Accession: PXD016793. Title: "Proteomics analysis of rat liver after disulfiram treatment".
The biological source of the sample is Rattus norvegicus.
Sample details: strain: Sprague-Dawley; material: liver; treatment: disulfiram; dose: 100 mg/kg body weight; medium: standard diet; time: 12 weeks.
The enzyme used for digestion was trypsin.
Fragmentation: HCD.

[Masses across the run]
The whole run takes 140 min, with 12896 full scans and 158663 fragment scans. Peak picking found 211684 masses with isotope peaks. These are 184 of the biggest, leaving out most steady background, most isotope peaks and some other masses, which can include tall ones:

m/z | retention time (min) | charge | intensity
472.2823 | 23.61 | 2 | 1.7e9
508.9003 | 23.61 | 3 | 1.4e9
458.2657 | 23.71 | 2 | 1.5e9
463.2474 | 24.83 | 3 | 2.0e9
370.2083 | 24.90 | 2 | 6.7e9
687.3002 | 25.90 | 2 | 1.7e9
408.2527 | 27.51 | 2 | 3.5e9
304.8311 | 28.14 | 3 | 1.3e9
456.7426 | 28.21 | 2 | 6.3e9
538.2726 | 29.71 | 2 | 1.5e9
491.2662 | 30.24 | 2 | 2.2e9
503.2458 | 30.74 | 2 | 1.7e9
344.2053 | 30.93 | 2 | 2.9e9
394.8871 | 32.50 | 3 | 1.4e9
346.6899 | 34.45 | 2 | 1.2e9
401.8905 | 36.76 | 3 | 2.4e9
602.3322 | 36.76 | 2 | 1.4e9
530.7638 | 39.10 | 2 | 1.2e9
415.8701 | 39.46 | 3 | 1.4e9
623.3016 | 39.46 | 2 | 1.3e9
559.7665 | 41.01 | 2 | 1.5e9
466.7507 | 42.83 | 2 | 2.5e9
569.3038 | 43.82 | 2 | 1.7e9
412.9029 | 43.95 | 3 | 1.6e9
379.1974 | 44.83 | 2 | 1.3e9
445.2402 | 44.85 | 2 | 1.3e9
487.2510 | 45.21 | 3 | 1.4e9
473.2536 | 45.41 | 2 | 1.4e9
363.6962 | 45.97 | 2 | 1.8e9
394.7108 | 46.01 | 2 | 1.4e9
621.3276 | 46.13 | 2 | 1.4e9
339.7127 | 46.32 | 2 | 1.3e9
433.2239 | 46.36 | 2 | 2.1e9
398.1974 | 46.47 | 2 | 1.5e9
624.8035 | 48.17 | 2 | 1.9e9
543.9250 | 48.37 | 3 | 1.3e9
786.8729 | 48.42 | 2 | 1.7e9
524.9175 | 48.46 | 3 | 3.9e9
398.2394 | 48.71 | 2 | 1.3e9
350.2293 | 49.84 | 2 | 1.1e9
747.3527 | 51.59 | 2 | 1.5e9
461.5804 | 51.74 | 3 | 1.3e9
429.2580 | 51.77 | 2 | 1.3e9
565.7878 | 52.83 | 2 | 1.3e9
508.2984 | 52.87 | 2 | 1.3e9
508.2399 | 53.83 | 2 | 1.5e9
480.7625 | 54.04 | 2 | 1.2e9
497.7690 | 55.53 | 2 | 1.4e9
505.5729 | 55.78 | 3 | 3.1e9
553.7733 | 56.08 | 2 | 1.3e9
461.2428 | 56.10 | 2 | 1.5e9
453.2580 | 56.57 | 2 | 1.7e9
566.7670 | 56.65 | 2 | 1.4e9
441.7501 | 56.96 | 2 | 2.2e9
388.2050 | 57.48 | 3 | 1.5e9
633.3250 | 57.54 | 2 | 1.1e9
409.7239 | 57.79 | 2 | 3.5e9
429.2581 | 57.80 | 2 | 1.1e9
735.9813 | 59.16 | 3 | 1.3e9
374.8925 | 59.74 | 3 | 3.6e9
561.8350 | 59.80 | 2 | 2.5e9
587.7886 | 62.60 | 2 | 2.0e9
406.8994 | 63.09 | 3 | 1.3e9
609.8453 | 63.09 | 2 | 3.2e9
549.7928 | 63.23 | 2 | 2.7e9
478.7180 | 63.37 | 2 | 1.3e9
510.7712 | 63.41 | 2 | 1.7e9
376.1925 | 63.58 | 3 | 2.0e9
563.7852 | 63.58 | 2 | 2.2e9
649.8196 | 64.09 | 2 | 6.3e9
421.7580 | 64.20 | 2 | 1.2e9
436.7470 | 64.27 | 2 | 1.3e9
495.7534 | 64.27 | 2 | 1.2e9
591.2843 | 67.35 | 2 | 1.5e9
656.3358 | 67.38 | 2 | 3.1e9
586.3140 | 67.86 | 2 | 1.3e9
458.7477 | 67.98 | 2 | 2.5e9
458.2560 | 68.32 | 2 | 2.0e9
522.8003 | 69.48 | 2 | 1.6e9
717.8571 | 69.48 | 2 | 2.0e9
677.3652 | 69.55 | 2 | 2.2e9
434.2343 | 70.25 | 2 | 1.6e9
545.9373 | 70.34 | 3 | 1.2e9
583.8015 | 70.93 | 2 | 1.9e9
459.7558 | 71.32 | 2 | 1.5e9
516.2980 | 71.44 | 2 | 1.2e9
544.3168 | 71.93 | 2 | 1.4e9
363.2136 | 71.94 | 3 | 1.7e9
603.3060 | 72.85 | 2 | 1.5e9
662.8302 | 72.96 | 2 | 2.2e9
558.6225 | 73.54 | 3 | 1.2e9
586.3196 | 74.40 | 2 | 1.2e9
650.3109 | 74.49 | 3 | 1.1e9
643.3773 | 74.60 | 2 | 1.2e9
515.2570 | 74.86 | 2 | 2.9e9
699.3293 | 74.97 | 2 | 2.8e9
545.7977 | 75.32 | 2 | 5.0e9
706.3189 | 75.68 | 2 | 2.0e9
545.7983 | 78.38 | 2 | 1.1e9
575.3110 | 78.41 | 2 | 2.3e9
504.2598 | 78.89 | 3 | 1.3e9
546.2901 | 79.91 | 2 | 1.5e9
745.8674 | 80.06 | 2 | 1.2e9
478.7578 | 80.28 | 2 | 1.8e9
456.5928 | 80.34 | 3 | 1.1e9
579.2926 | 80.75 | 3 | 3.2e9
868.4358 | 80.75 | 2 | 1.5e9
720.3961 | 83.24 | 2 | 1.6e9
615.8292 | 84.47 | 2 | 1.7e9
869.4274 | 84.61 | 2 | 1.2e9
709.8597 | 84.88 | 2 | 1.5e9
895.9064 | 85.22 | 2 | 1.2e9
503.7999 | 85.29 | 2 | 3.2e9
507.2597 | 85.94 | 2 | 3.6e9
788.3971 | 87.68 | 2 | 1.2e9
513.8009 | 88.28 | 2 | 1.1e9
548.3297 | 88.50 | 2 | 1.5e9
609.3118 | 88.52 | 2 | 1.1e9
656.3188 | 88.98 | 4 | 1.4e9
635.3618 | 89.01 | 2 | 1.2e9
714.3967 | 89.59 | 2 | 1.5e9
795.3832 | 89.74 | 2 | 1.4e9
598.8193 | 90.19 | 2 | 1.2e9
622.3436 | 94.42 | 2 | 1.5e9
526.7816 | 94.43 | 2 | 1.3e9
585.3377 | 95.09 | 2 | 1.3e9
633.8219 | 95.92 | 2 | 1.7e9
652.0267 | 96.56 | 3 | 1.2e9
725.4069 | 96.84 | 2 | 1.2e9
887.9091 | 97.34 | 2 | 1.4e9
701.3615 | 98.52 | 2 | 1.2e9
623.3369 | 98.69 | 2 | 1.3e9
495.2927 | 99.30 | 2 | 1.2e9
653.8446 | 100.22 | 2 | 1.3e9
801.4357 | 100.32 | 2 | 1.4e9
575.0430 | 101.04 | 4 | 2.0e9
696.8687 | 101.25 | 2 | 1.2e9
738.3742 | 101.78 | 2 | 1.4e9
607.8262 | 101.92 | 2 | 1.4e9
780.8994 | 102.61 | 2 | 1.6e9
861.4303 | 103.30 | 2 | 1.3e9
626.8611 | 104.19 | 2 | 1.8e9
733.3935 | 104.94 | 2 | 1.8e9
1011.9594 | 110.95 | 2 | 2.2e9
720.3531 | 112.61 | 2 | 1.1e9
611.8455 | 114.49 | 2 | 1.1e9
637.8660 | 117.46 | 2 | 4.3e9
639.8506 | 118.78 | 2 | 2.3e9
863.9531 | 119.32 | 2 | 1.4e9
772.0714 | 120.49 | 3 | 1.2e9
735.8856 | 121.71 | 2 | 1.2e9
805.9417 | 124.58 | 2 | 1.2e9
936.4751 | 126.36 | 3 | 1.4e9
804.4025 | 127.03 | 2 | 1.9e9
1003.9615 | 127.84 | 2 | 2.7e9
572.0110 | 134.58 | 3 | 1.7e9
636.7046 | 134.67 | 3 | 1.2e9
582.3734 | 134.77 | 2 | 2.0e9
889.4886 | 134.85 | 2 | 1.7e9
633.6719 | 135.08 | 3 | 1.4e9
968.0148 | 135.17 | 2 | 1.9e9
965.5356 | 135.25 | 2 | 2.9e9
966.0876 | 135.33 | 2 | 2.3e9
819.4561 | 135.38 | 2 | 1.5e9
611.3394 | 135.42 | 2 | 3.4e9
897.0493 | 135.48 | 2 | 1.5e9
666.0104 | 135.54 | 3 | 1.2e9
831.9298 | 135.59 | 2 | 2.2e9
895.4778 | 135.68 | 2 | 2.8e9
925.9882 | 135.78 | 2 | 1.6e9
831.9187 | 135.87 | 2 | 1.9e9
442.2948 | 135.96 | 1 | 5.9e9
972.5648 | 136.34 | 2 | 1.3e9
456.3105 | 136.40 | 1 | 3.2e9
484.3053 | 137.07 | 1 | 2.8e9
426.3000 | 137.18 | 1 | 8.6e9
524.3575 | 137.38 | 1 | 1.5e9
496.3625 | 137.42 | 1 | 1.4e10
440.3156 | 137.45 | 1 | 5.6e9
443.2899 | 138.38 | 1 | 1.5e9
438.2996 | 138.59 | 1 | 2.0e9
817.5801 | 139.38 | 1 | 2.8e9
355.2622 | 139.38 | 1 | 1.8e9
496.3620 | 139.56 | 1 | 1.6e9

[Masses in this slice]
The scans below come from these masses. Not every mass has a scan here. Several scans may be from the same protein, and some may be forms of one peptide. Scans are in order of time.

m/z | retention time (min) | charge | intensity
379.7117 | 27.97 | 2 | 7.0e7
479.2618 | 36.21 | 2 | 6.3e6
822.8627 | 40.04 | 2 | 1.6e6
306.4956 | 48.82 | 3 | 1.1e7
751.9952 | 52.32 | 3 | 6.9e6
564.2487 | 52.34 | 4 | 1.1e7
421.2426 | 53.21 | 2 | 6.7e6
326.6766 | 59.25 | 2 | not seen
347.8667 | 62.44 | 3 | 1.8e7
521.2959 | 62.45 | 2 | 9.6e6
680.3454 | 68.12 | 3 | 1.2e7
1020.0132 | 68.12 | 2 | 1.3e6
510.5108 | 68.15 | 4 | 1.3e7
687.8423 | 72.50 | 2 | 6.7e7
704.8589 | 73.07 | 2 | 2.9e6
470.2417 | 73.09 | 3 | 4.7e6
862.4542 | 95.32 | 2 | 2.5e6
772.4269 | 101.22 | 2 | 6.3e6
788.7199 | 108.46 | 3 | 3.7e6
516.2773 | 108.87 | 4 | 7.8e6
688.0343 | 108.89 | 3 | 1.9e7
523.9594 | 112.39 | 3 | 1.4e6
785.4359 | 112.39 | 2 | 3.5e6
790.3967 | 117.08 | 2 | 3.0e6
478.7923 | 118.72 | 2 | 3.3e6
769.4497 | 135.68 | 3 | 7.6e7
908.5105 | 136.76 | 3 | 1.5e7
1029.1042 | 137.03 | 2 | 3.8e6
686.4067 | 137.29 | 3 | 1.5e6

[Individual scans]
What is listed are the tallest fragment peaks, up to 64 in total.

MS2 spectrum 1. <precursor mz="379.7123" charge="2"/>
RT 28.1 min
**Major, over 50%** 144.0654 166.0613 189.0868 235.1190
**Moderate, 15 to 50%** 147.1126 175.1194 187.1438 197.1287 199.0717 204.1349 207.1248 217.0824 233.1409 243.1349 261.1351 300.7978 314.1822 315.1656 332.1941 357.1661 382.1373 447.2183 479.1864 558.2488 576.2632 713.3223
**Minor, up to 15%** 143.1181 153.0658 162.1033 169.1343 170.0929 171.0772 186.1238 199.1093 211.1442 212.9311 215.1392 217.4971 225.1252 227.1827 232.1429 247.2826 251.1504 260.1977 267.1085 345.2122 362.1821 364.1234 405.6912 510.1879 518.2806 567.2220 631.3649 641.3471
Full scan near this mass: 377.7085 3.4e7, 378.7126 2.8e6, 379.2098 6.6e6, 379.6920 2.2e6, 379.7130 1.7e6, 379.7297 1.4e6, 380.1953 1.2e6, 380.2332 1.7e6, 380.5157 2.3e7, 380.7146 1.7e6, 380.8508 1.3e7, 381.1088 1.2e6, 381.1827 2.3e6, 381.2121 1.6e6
Peptide matches: no peptide assigned

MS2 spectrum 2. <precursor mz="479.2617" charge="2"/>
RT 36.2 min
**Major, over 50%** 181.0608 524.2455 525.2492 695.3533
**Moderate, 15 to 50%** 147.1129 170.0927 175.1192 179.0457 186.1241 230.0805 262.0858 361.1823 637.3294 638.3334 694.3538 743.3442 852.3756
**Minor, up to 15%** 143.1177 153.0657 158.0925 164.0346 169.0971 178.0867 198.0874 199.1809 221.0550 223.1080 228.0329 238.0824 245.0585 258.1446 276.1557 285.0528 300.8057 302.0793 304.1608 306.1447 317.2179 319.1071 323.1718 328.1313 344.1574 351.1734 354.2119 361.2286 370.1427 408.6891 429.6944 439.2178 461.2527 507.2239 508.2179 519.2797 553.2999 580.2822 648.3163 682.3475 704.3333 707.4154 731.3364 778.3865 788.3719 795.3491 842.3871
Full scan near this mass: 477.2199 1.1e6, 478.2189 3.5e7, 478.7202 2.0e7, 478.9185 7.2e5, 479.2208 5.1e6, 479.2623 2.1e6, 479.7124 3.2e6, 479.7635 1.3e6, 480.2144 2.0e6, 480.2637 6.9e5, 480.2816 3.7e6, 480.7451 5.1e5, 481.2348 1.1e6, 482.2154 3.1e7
Peptide matches: unidentified
Some peaks fit a peptide that may have been co-isolated: NM[Oxidation]GLYGER [z=2] - y(1) 175.1192, b(2) 262.0858, y(2) 304.1608, b(3) 319.1071, y(3) 361.1823, y(4) 524.2455, y(5) 637.3294, y(6) 694.3538

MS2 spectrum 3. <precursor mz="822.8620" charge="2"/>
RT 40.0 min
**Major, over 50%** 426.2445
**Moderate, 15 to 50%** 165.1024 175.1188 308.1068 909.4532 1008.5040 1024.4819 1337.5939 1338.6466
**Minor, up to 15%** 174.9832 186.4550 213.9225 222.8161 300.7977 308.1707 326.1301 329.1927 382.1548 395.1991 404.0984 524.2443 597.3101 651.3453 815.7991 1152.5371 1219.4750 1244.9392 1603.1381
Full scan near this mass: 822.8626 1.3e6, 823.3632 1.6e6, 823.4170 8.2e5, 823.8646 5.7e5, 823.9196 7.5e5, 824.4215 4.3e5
Peptide matches:
1. FC[Carbamidomethyl]GQQDSPQGNPPGR: near certain
From: Complement C1r subcomponent (C1r, B5DEH7)
Fragment ions: {"y(1)": 175.1188, "b(2)": 308.1068, "y(3)": 329.1927, "y(4)": 426.2445, "y(6)": 597.3101, "y(9)": 909.4532, "y(10)": 1024.4819, "y(11)": 1152.5371, "b(11)": 1219.4750}

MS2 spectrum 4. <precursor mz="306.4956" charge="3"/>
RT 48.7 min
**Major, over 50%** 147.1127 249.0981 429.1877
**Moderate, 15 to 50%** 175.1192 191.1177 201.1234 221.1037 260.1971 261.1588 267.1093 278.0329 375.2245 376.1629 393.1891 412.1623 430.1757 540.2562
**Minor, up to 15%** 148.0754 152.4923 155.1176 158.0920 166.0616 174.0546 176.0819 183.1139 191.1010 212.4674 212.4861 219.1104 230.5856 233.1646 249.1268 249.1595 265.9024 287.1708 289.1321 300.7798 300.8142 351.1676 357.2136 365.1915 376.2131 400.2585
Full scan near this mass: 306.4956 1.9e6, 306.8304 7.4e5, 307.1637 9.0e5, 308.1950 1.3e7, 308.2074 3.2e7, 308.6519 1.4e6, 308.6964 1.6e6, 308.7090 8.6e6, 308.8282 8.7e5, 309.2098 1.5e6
Peptide matches:
1. EHYIDLK: very likely
From: Nucleoside diphosphate kinase A (Nme1, Q05982)
Fragment ions: {"y(1)": 147.1127, "b(2)-H2O": 249.0981, "y(2)": 260.1971, "b(2)": 267.1093, "y(3)-H2O": 357.2136, "y(3)": 375.2245, "b(3)-H2O": 412.1623, "b(3)": 430.1757}

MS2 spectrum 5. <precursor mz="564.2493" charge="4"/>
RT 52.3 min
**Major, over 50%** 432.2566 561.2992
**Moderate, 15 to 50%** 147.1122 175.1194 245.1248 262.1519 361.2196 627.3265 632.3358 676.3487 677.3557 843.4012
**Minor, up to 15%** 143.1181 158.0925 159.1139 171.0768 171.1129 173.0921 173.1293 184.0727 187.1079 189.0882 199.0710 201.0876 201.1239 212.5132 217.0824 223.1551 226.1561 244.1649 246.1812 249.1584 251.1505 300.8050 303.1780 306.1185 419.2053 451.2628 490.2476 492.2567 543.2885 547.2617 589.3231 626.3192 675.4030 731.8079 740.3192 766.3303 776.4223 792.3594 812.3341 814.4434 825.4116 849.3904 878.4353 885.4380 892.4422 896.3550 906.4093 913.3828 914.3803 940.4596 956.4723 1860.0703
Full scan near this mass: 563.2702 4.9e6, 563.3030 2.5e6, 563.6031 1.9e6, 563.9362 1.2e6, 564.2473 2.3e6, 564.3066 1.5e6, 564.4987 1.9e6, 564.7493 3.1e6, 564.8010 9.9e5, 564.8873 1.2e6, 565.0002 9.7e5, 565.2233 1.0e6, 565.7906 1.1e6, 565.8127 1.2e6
Peptide matches:
1. PKHEFSVDM[Oxidation]TC[Carbamidomethyl]GGC[Carbamidomethyl]AEAVSR: near certain
From: Copper transport protein ATOX1 (Atox1, Q9WUC4)
Fragment ions: {"internal-AV-CO": 143.1181, "y(1)-NH3": 158.0925, "internal-SV-CO": 159.1139, "internal-AV": 171.1129, "internal-AE-CO": 173.0921, "y(1)": 175.1194, "internal-SV": 187.1079, "internal-AE": 201.0876, "b(2)": 226.1561, "y(2)-NH3": 245.1248, "y(2)": 262.1519, "y(3)": 361.2196, "y(4)": 432.2566, "b(4)": 492.2567, "y(5)-H2O": 543.2885, "y(5)": 561.2992, "y(6)": 632.3358, "b(13)++": 731.8079, "y(7)": 792.3594, "y(8)": 849.3904, "y(9)": 906.4093, "b(8)": 940.4596}

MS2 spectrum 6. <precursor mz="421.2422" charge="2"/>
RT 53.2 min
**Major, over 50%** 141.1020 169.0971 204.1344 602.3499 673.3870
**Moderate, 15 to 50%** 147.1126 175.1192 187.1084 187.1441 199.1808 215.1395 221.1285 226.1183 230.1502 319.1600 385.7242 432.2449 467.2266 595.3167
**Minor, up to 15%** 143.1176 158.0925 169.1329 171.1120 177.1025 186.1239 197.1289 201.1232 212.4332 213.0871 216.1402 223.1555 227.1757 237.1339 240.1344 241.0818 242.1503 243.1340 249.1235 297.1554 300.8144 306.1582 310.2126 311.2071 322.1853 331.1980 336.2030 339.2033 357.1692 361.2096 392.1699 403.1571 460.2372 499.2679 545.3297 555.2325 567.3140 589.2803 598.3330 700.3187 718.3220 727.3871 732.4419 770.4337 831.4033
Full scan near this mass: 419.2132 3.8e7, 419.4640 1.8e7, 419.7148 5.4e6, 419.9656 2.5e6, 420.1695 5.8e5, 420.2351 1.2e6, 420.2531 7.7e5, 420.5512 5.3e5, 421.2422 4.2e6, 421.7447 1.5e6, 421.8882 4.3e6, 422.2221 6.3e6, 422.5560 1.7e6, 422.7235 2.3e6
Peptide matches:
1. PALAGLDGK: long shot
2. LLGDAPQK: long shot
Another sequence also explains some of the peaks.
Fragment ions for the first candidate: {"a(2)": 141.1020, "y(1)": 147.1126, "b(2)": 169.0971, "y(2)-H2O": 186.1239, "y(2)-NH3": 187.1084, "y(2)": 204.1344, "internal-LAG": 242.1503, "y(3)": 319.1600, "y(4)": 432.2449, "y(7)": 673.3870}

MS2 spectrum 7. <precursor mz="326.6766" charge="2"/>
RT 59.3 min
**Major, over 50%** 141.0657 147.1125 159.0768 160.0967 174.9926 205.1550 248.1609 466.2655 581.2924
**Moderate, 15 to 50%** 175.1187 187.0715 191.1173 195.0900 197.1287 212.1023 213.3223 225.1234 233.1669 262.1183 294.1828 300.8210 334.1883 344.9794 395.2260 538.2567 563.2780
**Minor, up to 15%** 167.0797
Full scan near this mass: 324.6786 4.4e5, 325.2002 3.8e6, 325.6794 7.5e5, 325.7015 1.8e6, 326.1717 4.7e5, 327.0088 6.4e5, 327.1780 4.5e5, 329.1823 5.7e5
Peptide matches: unidentified

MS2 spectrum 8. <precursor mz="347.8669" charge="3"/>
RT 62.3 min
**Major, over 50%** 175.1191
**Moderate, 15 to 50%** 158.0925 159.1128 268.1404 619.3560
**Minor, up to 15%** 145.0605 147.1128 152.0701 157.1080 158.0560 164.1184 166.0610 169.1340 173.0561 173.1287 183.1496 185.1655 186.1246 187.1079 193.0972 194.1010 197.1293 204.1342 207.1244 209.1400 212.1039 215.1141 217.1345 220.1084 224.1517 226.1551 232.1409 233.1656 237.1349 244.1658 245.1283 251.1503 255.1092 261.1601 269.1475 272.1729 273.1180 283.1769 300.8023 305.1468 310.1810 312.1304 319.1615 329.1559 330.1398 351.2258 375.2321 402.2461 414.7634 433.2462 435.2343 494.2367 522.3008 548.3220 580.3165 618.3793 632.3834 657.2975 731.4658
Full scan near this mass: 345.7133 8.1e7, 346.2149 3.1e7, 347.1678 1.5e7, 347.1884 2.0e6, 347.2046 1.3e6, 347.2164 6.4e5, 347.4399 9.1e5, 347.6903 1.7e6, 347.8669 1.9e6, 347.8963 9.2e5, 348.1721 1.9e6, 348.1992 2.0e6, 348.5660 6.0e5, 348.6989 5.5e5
Peptide matches:
1. SVVHPFLSR: near certain
From: Valine--tRNA ligase (Vars1, Q04462)
Fragment ions: {"y(1)-H2O": 157.1080, "y(1)-NH3": 158.0925, "a(2)": 159.1128, "y(1)": 175.1191, "b(2)": 187.1079, "internal-VH-CO": 209.1400, "internal-FL-CO": 233.1656, "internal-VH": 237.1349, "y(2)-NH3": 245.1283, "internal-FL": 261.1601, "y(5)++": 310.1810, "y(3)": 375.2321, "y(4)": 522.3008, "y(5)": 619.3560}

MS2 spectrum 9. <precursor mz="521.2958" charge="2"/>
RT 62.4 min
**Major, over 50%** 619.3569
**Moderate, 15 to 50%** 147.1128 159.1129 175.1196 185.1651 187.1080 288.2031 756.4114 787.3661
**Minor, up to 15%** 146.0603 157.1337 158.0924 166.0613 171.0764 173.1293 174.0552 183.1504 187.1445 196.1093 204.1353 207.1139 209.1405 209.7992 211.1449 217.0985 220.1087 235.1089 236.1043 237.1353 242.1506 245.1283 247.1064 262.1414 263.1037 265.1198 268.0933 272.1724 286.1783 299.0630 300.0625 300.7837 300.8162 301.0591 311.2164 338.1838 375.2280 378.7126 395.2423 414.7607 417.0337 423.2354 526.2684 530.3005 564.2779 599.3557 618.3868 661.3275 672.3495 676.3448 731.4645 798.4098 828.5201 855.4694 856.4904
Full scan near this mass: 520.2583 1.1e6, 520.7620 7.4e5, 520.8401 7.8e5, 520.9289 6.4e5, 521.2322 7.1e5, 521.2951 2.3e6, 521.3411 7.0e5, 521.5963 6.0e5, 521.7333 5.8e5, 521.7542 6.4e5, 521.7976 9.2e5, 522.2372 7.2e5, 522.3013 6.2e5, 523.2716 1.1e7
Same neutral mass as scan 8, at another charge and at about the same time. The peaks in common include scan 8's b(2), y(1) and y(5).
Peptide matches:
1. SVVHPFLSR: near certain
From: Valine--tRNA ligase (Vars1, Q04462)
Fragment ions: {"y(1)-NH3": 158.0924, "a(2)": 159.1129, "y(1)": 175.1196, "b(2)": 187.1080, "y(2)-NH3": 245.1283, "b(3)": 286.1783, "y(6)++": 378.7126, "a(4)": 395.2423, "b(4)": 423.2354, "y(5)": 619.3569, "y(6)": 756.4114}

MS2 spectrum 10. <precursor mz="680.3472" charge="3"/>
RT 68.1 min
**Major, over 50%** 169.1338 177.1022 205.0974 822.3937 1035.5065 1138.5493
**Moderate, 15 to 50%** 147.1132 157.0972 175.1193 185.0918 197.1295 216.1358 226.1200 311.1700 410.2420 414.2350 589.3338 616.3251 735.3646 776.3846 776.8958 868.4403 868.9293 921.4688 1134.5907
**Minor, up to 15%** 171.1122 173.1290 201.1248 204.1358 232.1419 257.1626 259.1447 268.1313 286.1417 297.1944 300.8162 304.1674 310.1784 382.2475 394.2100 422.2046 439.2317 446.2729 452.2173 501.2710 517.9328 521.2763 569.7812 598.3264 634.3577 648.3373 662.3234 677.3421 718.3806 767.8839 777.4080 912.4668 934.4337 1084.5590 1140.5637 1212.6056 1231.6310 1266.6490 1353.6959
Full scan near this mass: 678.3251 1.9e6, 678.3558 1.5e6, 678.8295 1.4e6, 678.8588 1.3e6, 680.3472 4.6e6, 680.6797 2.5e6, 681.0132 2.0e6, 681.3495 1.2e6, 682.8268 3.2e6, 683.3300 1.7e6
Peptide matches:
1. GFVPSPTSKPEGHESLVDR: near certain
From: Valine--tRNA ligase (Vars1, Q04462)
Fragment ions: {"y(1)": 175.1193, "a(2)": 177.1022, "b(2)": 205.0974, "internal-SPT-H2O": 268.1313, "internal-SPT": 286.1417, "b(3)": 304.1674, "internal-PTSK": 414.2350, "y(10)++": 569.7812, "y(5)": 589.3338, "internal-PSPTSK": 598.3264, "y(12)++": 677.3421, "y(6)": 718.3806, "y(14)-NH3++": 767.8839, "y(14)++": 776.3846, "y(16)++": 868.4403, "y(8)": 912.4668, "y(10)": 1138.5493, "y(11)": 1266.6490, "y(12)": 1353.6959}

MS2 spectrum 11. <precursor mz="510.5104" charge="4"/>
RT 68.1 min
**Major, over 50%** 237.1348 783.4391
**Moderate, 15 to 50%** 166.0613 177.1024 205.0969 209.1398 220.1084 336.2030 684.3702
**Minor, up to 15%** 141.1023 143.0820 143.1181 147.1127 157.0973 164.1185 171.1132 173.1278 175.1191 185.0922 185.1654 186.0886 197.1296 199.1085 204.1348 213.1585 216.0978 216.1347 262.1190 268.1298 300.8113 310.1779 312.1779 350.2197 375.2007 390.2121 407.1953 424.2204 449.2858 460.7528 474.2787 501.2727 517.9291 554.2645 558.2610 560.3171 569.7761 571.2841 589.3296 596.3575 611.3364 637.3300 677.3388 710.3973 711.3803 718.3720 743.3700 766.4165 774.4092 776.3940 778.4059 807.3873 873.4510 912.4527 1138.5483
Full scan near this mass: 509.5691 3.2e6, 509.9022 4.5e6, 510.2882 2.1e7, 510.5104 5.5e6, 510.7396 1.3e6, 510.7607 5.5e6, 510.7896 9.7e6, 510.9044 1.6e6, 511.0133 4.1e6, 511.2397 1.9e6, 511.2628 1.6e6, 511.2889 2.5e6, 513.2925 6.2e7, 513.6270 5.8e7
Same neutral mass as scan 10, in a different charge state and at about the same time. Recurring here: scan 10's y(1), y(5), y(6), y(8), y(10), y(10)++, y(12)++ and y(14)++.
Peptide matches:
1. GFVPSPTSKPEGHESLVDR: very likely
From: Valine--tRNA ligase (Vars1, Q04462)
Fragment ions: {"y(1)": 175.1191, "a(2)": 177.1024, "b(2)": 205.0969, "y(14)+++": 517.9291, "y(10)++": 569.7761, "y(5)": 589.3296, "y(12)++": 677.3388, "y(6)": 718.3720, "y(14)++": 776.3940, "y(8)": 912.4527, "y(10)": 1138.5483}
Looks chimeric with: VHVIFNYK [z=2] - y(1) 147.1127, b(2) 237.1348, y(2) 310.1779, b(3) 336.2030, y(3) 424.2204, b(4) 449.2858, y(4) 571.2841, b(5) 596.3575, y(5) 684.3702, b(6) 710.3973, y(6) 783.4391

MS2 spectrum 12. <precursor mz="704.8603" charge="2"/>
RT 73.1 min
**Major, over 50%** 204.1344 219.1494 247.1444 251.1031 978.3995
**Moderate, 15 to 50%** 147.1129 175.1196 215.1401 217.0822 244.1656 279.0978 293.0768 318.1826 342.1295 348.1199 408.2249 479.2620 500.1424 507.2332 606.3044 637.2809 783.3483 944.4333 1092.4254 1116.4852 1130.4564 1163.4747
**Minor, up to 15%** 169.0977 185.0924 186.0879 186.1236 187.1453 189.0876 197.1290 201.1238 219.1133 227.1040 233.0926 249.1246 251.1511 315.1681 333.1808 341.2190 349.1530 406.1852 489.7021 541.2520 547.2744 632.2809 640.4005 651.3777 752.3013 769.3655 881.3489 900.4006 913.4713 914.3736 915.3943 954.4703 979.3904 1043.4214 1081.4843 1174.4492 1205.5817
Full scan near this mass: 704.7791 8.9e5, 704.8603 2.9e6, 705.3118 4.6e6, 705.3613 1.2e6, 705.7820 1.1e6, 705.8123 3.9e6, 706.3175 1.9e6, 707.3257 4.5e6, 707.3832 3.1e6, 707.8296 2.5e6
Peptide matches:
1. LTIHGDLYYEGK: near certain
From: Splicing factor 3b, subunit 2 (Predicted), isoform CRA_a (Sf3b2, A6HZ38)
Fragment ions: {"y(1)": 147.1129, "y(2)-H2O": 186.1236, "a(2)": 187.1453, "b(2)-H2O": 197.1290, "y(2)": 204.1344, "b(2)": 215.1401, "y(3)-H2O": 315.1681, "y(3)": 333.1808, "y(9)++": 541.2520, "b(8)": 913.4713, "y(8)": 944.4333, "y(9)": 1081.4843, "b(10)": 1205.5817}
Looks chimeric with: DYSEM[Oxidation]YVTC[Carbamidomethyl]AR [z=2] - y(1) 175.1196, b(2) 279.0978, y(3) 406.1852, y(4) 507.2332, y(5) 606.3044, y(6) 769.3655

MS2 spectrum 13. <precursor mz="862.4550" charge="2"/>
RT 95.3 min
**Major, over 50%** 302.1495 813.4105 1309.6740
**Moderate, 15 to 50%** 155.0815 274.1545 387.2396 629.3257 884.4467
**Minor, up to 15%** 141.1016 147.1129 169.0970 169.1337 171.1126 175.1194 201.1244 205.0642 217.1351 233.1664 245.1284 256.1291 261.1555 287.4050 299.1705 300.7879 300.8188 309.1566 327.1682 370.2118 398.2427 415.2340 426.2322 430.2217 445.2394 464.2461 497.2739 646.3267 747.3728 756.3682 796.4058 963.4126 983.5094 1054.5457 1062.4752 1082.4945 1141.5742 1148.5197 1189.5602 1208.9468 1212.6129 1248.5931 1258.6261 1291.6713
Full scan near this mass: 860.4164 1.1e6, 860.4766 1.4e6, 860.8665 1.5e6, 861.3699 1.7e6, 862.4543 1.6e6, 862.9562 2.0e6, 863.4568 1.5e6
Peptide matches:
1. GPFLPASAVAPSPSPSNK: near certain
From: FAST kinase domain-containing protein 4 (Tbrg4, Q5M9G9)
Fragment ions: {"internal-PA-CO": 141.1016, "y(1)": 147.1129, "b(2)": 155.0815, "internal-PA": 169.0970, "internal-AV": 171.1126, "internal-PF-CO": 217.1351, "internal-PF": 245.1284, "internal-PAS": 256.1291, "y(2)": 261.1555, "a(3)": 274.1545, "b(3)": 302.1495, "internal-PASA": 327.1682, "a(4)": 387.2396, "b(4)": 415.2340, "internal-PASAV": 426.2322, "y(4)": 445.2394, "internal-PASAVA": 497.2739, "y(6)": 629.3257, "y(8)": 813.4105, "y(9)": 884.4467, "y(10)": 983.5094, "y(11)": 1054.5457, "y(12)": 1141.5742, "y(13)": 1212.6129, "y(14)-H2O": 1291.6713, "y(14)": 1309.6740}

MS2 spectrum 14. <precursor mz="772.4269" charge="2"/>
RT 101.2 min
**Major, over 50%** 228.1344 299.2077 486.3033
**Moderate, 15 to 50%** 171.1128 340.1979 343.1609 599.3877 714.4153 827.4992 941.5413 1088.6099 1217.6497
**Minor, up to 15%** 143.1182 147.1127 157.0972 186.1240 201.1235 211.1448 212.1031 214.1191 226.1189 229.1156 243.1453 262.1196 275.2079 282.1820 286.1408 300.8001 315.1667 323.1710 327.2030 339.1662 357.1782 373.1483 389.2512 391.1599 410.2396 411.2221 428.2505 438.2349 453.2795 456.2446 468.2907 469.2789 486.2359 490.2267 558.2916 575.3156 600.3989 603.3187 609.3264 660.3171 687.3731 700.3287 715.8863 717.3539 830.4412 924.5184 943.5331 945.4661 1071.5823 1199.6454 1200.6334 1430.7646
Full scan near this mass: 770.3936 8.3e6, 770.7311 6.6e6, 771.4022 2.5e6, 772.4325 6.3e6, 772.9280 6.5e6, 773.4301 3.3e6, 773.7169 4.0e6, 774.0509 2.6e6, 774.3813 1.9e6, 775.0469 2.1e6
Peptide matches:
1. LGGVEFNIDLPNKK: near certain
From: Copper transport protein ATOX1 (Atox1, Q9WUC4)
Fragment ions: {"a(2)": 143.1182, "y(1)": 147.1127, "internal-GV": 157.0972, "b(2)": 171.1128, "internal-LP": 211.1448, "internal-PN": 212.1031, "internal-GGV": 214.1191, "b(3)": 228.1344, "internal-NK": 243.1453, "internal-FN": 262.1196, "y(2)": 275.2079, "internal-GVE": 286.1408, "a(4)": 299.2077, "b(4)": 327.2030, "internal-PNK": 340.1979, "internal-NID": 343.1609, "internal-EFN-H2O": 373.1483, "y(3)": 389.2512, "internal-EFN": 391.1599, "a(5)": 428.2505, "b(5)-H2O": 438.2349, "internal-LPNK": 453.2795, "b(5)": 456.2446, "y(4)-H2O": 468.2907, "y(4)-NH3": 469.2789, "y(4)": 486.3033, "internal-VEFN": 490.2267, "a(6)": 575.3156, "y(5)": 599.3877, "b(6)": 603.3187, "y(10)++": 609.3264, "y(12)++": 687.3731, "b(7)-NH3": 700.3287, "y(6)": 714.4153, "y(13)++": 715.8863, "b(7)": 717.3539, "y(7)": 827.4992, "b(8)": 830.4412, "y(8)-NH3": 924.5184, "y(8)": 941.5413, "b(9)": 945.4661, "y(9)-NH3": 1071.5823, "y(9)": 1088.6099, "y(10)-H2O": 1199.6454, "y(10)-NH3": 1200.6334, "y(10)": 1217.6497, "y(13)": 1430.7646}

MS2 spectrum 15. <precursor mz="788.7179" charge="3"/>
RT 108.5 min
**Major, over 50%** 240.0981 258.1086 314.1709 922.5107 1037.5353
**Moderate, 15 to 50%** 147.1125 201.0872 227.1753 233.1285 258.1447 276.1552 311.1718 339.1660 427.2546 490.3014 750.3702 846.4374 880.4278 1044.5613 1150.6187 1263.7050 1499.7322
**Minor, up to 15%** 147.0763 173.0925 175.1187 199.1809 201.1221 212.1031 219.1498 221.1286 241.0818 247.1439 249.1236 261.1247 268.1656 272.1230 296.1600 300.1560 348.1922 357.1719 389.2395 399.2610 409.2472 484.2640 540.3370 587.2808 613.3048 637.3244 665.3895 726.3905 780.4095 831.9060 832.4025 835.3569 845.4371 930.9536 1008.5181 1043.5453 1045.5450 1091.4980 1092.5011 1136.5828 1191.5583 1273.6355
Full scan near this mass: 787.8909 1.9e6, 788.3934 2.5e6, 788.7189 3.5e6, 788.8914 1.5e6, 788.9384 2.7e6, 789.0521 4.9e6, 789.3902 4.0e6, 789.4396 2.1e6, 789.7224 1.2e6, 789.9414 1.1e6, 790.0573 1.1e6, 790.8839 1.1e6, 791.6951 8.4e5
Peptide matches:
1. EQVFTPYPEHQEVDYLIEK: near certain
From: FAST kinase domain-containing protein 4 (Tbrg4, Q5M9G9)
Fragment ions: {"y(1)": 147.1125, "b(2)-H2O": 240.0981, "b(2)-NH3": 241.0818, "b(2)": 258.1086, "y(2)-H2O": 258.1447, "y(2)": 276.1552, "b(3)-H2O": 339.1660, "internal-VFT": 348.1922, "b(3)": 357.1719, "y(3)": 389.2395, "b(5)-H2O": 587.2808, "y(10)++": 637.3244, "y(5)": 665.3895, "y(12)++": 750.3702, "y(6)": 780.4095, "y(13)++": 831.9060, "y(13)++ M+1": 832.4025, "y(14)++": 880.4278, "y(15)++": 930.9536, "y(8)": 1008.5181, "b(9)": 1091.4980, "y(9)": 1136.5828, "y(10)": 1273.6355, "y(12)": 1499.7322}

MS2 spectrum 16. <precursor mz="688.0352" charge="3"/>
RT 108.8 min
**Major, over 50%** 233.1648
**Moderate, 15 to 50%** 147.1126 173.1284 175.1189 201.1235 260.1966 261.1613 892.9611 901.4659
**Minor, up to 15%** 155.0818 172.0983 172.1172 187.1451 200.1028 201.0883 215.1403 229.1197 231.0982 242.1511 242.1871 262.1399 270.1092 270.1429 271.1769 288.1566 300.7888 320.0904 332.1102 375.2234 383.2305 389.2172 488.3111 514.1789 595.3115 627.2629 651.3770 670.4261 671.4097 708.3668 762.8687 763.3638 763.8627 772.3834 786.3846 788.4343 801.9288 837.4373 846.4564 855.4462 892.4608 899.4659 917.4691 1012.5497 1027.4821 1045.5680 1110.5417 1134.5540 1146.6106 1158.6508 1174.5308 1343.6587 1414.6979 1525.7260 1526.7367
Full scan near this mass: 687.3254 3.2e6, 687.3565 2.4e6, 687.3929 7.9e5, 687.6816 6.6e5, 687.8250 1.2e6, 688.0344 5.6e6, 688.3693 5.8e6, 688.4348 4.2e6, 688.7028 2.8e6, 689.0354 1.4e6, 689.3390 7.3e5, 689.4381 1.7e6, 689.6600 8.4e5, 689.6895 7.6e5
Relative to scan 4, this peptide measures about 1144.62 Da heavier. Shared peaks include that scan's y(1), y(2) and y(3).
Peptide matches:
1. FIQASEDLLKEHYIDLK: near certain
From: Nucleoside diphosphate kinase A (Nme1, Q05982)
Fragment ions: {"y(1)": 147.1126, "internal-QA": 200.1028, "internal-DL-CO": 201.1235, "internal-DL": 229.1197, "a(2)": 233.1648, "internal-IQ": 242.1511, "y(2)-H2O": 242.1871, "y(2)": 260.1966, "b(2)": 261.1613, "internal-SED": 332.1102, "y(3)": 375.2234, "b(3)": 389.2172, "y(4)": 488.3111, "y(5)": 651.3770, "y(6)": 788.4343, "y(13)++": 801.9288, "y(14)++": 837.4373, "y(15)-H2O++": 892.4608, "b(15)-H2O++": 892.9611, "y(7)-H2O": 899.4659, "y(15)++": 901.4659, "y(7)": 917.4691, "y(8)": 1045.5680, "y(9)": 1158.6508}

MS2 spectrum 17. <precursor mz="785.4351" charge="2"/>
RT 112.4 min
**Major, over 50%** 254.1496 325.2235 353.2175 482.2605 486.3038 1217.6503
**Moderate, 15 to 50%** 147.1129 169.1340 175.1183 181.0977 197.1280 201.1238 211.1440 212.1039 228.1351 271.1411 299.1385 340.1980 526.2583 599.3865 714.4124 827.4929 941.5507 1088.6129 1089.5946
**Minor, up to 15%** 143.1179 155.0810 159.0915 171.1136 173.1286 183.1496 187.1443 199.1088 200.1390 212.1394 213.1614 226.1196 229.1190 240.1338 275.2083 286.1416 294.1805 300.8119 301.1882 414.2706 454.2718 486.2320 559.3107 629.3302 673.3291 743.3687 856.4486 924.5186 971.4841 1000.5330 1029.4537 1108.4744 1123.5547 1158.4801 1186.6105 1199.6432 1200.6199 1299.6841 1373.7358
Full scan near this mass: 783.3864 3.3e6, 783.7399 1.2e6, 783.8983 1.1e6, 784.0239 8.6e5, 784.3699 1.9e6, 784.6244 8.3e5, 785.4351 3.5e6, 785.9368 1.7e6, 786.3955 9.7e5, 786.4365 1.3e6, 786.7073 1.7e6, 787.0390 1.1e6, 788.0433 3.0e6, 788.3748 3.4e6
Relative to scan 14, the neutral mass is about 26.02 Da heavier. Recurring here: scan 14's y(2), y(4), y(5), y(6), y(7), y(8), y(9) and y(10). Shifted by that mass: that scan's b(2) to 197.1280, b(3) to 254.1496, b(4) to 353.2175, b(5) to 482.2605, b(6) to 629.3302.
Peptide matches:
1. [Delta:H(2)C(2)]-LGGVEFNIDLPNKK: very likely
From: Copper transport protein ATOX1 (Atox1, Q9WUC4)
Fragment ions: {"y(1)": 147.1129, "a(2)": 169.1340, "internal-LP-CO": 183.1496, "b(2)": 197.1280, "internal-NI-CO": 200.1390, "internal-VE-CO": 201.1238, "internal-LP": 211.1440, "internal-PN": 212.1039, "internal-NI": 228.1351, "internal-VE": 229.1190, "b(3)": 254.1496, "y(2)": 275.2083, "internal-GVE": 286.1416, "a(4)": 325.2235, "internal-PNK": 340.1980, "b(4)": 353.2175, "b(5)": 482.2605, "y(4)": 486.3038, "y(5)": 599.3865, "b(6)": 629.3302, "y(6)": 714.4124, "b(7)": 743.3687, "y(7)": 827.4929, "b(8)": 856.4486, "y(8)-NH3": 924.5186, "y(8)": 941.5507, "b(9)": 971.4841, "y(9)": 1088.6129, "y(10)-H2O": 1199.6432, "y(10)-NH3": 1200.6199, "y(10)": 1217.6503, "y(11)-NH3": 1299.6841, "y(12)": 1373.7358}

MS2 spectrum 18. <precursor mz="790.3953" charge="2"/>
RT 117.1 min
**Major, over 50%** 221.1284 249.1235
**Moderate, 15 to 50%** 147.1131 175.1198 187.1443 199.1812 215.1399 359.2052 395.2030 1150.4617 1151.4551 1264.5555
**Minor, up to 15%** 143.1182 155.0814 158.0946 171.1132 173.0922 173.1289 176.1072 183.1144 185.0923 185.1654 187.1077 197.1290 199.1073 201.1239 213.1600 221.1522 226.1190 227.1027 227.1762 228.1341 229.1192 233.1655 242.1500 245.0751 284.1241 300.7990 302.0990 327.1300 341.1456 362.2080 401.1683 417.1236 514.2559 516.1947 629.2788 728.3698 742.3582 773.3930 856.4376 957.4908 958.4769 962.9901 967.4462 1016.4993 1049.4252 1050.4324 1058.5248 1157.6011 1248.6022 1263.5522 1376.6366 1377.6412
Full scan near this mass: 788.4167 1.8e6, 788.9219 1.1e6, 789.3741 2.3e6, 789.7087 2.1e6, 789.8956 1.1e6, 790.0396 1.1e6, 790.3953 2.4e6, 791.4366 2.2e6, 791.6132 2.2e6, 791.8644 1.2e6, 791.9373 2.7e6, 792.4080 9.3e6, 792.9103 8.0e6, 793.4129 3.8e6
Peptide matches: no reliable match

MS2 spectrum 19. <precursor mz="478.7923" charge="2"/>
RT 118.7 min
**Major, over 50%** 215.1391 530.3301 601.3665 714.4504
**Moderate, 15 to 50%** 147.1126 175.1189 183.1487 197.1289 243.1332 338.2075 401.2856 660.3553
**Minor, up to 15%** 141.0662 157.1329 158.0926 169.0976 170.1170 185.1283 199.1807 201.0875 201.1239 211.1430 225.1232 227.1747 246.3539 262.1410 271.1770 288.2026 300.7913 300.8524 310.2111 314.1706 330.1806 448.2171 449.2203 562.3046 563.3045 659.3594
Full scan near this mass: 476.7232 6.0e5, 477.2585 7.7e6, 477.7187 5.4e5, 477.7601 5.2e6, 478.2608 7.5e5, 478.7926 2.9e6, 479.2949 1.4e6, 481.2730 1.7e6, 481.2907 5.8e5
Peptide matches:
1. ELLAELLR: near certain
From: FAST kinase domain-containing protein 4 (Tbrg4, Q5M9G9)
Fragment ions: {"internal-LA-CO": 157.1329, "y(1)-NH3": 158.0926, "y(1)": 175.1189, "internal-LA": 185.1283, "internal-LL-CO": 199.1807, "internal-AE": 201.0875, "a(2)": 215.1391, "b(2)-H2O": 225.1232, "internal-LL": 227.1747, "b(2)": 243.1332, "y(2)-NH3": 271.1770, "y(2)": 288.2026, "internal-LAE": 314.1706, "b(3)-H2O": 338.2075, "y(3)": 401.2856, "y(4)": 530.3301, "y(5)": 601.3665, "y(6)": 714.4504}

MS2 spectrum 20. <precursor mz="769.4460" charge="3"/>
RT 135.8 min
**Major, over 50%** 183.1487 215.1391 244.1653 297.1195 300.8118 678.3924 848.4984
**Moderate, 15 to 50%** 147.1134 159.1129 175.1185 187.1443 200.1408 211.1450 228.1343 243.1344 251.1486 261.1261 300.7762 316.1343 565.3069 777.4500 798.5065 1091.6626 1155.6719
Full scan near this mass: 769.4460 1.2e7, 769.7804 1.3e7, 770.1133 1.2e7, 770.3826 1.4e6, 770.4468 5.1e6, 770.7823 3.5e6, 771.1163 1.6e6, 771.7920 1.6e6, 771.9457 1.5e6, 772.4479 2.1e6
Peptide matches:
1. ELTLM[Oxidation]ALHIIPLM[Oxidation]LLTINPK: very likely
From: NADH-ubiquinone oxidoreductase chain 4 (Mt-nd4, P05508)
Fragment ions: {"y(1)": 147.1134, "a(2)": 215.1391, "b(2)": 243.1344, "y(2)": 244.1653, "y(7)": 798.5065, "y(10)": 1155.6719}

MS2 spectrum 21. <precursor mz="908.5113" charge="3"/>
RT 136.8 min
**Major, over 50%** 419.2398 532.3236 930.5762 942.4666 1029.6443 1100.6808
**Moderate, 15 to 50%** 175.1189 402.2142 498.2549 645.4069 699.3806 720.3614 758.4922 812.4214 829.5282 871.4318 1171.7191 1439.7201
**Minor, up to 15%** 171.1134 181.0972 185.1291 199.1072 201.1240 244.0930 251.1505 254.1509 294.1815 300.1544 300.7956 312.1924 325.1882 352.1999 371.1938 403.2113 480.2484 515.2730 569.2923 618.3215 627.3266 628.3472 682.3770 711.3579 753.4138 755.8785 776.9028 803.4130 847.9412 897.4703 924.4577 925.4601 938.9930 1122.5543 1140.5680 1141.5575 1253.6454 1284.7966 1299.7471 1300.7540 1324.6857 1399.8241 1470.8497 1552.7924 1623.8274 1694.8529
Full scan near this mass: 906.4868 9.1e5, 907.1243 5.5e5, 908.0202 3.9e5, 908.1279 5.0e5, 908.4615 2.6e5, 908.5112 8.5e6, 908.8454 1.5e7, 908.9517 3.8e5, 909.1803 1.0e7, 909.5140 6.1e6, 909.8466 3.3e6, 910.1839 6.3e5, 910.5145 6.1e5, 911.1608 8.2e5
Peptide matches:
1. LHTYLAGDAPTLADLAAVTALLLPFR: near certain
From: Valine--tRNA ligase (Vars1, Q04462)
Fragment ions: {"internal-AV": 171.1134, "y(1)": 175.1189, "internal-PT-H2O": 181.0972, "internal-LA": 185.1291, "internal-PT": 199.1072, "internal-VT": 201.1240, "internal-AGD": 244.0930, "b(2)": 251.1505, "internal-PTL-H2O": 294.1815, "internal-LAD": 300.1544, "internal-PTL": 312.1924, "b(3)": 352.1999, "internal-ADLA": 371.1938, "y(3)-NH3": 402.2142, "y(3)": 419.2398, "internal-PTLAD": 498.2549, "y(4)": 532.3236, "b(12)-H2O++": 618.3215, "b(12)++": 627.3266, "b(5)": 628.3472, "y(5)": 645.4069, "b(6)": 699.3806, "b(14)-H2O++": 711.3579, "b(14)++": 720.3614, "y(6)": 758.4922, "b(15)++": 776.9028, "b(16)-H2O++": 803.4130, "b(16)++": 812.4214, "y(7)": 829.5282, "b(17)++": 847.9412, "b(8)": 871.4318, "b(18)++": 897.4703, "b(9)-H2O": 924.4577, "y(8)": 930.5762, "b(19)-H2O++": 938.9930, "b(9)": 942.4666, "y(9)": 1029.6443, "y(10)": 1100.6808, "b(11)-H2O": 1122.5543, "b(11)": 1140.5680, "y(11)": 1171.7191, "b(12)": 1253.6454, "y(12)": 1284.7966, "b(13)": 1324.6857, "y(13)": 1399.8241, "b(14)": 1439.7201, "b(15)": 1552.7924, "b(16)": 1623.8274}

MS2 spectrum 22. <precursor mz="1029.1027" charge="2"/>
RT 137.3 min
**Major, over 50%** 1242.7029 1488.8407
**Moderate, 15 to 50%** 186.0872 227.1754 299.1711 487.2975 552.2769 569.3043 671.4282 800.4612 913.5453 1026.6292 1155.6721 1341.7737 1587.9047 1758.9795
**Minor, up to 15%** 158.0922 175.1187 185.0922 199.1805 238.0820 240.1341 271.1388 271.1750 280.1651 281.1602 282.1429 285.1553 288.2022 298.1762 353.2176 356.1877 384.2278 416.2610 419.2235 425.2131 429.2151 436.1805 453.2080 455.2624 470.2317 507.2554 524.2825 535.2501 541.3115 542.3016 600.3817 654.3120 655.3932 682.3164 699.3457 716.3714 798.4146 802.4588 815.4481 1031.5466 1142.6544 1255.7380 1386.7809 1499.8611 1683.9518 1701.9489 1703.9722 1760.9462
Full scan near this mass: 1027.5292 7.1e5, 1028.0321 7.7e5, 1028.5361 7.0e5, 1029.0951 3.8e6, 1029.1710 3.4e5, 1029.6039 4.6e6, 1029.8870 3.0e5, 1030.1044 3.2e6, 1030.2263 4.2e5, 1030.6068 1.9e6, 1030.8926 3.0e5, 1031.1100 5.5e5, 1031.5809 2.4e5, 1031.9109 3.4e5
Peptide matches:
1. IIFPSIMLLPLTWLSANK: very likely
From: NADH-ubiquinone oxidoreductase chain 4 (Mt-nd4, P05508)
Fragment ions: {"a(2)": 199.1805, "b(2)": 227.1754, "y(4)": 419.2235, "b(7)": 802.4588, "y(10)": 1142.6544, "y(11)": 1255.7380, "y(12)": 1386.7809, "y(13)": 1499.8611, "y(15)": 1683.9518}
Looks chimeric with: NALGNVFVSELLEALAQLR [z=2] - y(1) 175.1187, b(2) 186.0872, y(2) 288.2022, b(3) 299.1711, y(3) 416.2610, b(5) 470.2317, y(4) 487.2975, b(6) 569.3043, y(5) 600.3817, b(7) 716.3714, y(7) 800.4612, y(8) 913.5453, y(9) 1026.6292, y(10) 1155.6721, y(11) 1242.7029, y(12) 1341.7737, y(13) 1488.8407, y(14) 1587.9047, y(15) 1701.9489, y(16) 1758.9795

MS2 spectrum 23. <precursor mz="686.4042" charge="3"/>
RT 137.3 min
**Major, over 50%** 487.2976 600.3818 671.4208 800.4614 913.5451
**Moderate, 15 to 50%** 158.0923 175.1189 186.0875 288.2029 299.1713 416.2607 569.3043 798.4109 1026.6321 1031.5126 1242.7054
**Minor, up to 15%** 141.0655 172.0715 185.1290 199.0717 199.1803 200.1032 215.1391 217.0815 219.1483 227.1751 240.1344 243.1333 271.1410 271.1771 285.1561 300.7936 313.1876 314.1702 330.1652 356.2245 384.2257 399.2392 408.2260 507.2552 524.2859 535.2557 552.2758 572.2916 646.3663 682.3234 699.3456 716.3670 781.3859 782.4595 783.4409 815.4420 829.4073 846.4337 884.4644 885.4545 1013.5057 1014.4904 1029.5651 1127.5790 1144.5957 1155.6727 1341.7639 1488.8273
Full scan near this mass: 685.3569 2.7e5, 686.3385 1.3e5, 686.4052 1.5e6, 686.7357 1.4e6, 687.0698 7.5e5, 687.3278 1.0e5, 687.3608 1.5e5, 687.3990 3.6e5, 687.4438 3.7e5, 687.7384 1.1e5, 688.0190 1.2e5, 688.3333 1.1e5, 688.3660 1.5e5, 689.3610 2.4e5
Peptide matches:
1. IIFPSIMLLPLTWLSANK: toss-up
2. LIILRAVRPDRMTYALR: long shot
Another sequence also explains some of the peaks.
From: NADH-ubiquinone oxidoreductase chain 4 (Mt-nd4, P05508), if the peptide is right
Fragment ions for the first candidate: {"a(2)": 199.1803, "b(2)": 227.1751, "b(6)": 671.4208, "y(9)": 1029.5651}
Looks chimeric with: NALGNVFVSELLEALAQLR [z=3] - y(1) 175.1189, b(2) 186.0875, y(2) 288.2029, b(3) 299.1713, y(3) 416.2607, y(4) 487.2976, b(6) 569.3043, y(5) 600.3818, y(7) 800.4614, b(8) 815.4420, y(8) 913.5451, y(9) 1026.6321, b(10) 1031.5126, b(11) 1144.5957, y(10) 1155.6727, y(11) 1242.7054

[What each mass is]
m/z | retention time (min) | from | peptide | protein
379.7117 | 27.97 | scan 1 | not assigned | -
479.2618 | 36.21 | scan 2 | not assigned | -
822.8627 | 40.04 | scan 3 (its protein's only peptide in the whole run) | FC[Carbamidomethyl]GQQDSPQGNPPGR | C1r (rests on one peptide)
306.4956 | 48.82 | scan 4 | EHYIDLK | Nme1
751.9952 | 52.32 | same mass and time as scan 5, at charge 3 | PKHEFSVDM[Oxidation]TC[Carbamidomethyl]GGC[Carbamidomethyl]AEAVSR | Atox1
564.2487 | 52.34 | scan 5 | PKHEFSVDM[Oxidation]TC[Carbamidomethyl]GGC[Carbamidomethyl]AEAVSR | Atox1
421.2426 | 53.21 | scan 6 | PALAGLDGK (only a guess) | -
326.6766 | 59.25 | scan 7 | not assigned | -
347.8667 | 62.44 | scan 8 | SVVHPFLSR | Vars1
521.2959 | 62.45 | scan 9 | SVVHPFLSR | Vars1
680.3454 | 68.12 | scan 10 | GFVPSPTSKPEGHESLVDR | Vars1
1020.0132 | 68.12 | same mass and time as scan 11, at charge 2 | GFVPSPTSKPEGHESLVDR | Vars1
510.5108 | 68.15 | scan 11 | GFVPSPTSKPEGHESLVDR | Vars1
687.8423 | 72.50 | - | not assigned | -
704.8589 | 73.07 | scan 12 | LTIHGDLYYEGK | Sf3b2
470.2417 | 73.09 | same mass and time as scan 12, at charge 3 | LTIHGDLYYEGK | Sf3b2
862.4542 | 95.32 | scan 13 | GPFLPASAVAPSPSPSNK | Tbrg4
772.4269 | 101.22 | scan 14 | LGGVEFNIDLPNKK | Atox1
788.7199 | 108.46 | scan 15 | EQVFTPYPEHQEVDYLIEK | Tbrg4
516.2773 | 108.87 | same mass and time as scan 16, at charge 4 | FIQASEDLLKEHYIDLK | Nme1
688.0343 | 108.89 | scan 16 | FIQASEDLLKEHYIDLK | Nme1
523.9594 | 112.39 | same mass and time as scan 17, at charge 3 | [Delta:H(2)C(2)]-LGGVEFNIDLPNKK | Atox1
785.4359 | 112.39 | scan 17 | [Delta:H(2)C(2)]-LGGVEFNIDLPNKK | Atox1
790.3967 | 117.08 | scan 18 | not assigned | -
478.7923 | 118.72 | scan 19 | ELLAELLR | Tbrg4
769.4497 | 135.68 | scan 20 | ELTLM[Oxidation]ALHIIPLM[Oxidation]LLTINPK | Mt-nd4
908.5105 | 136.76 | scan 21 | LHTYLAGDAPTLADLAAVTALLLPFR | Vars1
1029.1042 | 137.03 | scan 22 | IIFPSIMLLPLTWLSANK | Mt-nd4
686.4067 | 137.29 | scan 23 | IIFPSIMLLPLTWLSANK (only a guess) | Mt-nd4, if the peptide is right

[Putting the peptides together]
- Scans 4 and 16: 2 peptides of Nucleoside diphosphate kinase A (Nme1, Q05982). These scans cover residues 40-56 of its 152 residues.
- Scans 5, 14 and 17: 2 peptides of Copper transport protein ATOX1 (Atox1, Q9WUC4). These scans cover residues 2-21 and 26-39 of its 68 residues.
- Scans 8, 9, 10, 11 and 21: 3 peptides of Valine--tRNA ligase (Vars1, Q04462). These scans cover residues 148-173, 563-571 and 967-985 of its 1264 residues.
- Scans 13, 15 and 19: 3 peptides of FAST kinase domain-containing protein 4 (Tbrg4, Q5M9G9). These scans cover residues 58-76, 200-207 and 468-485 of its 629 residues.
- Scans 20 and 22: 2 peptides of NADH-ubiquinone oxidoreductase chain 4 (Mt-nd4, P05508). These scans cover residues 4-21 and 433-452 of its 459 residues. Scan 23 may belong here too.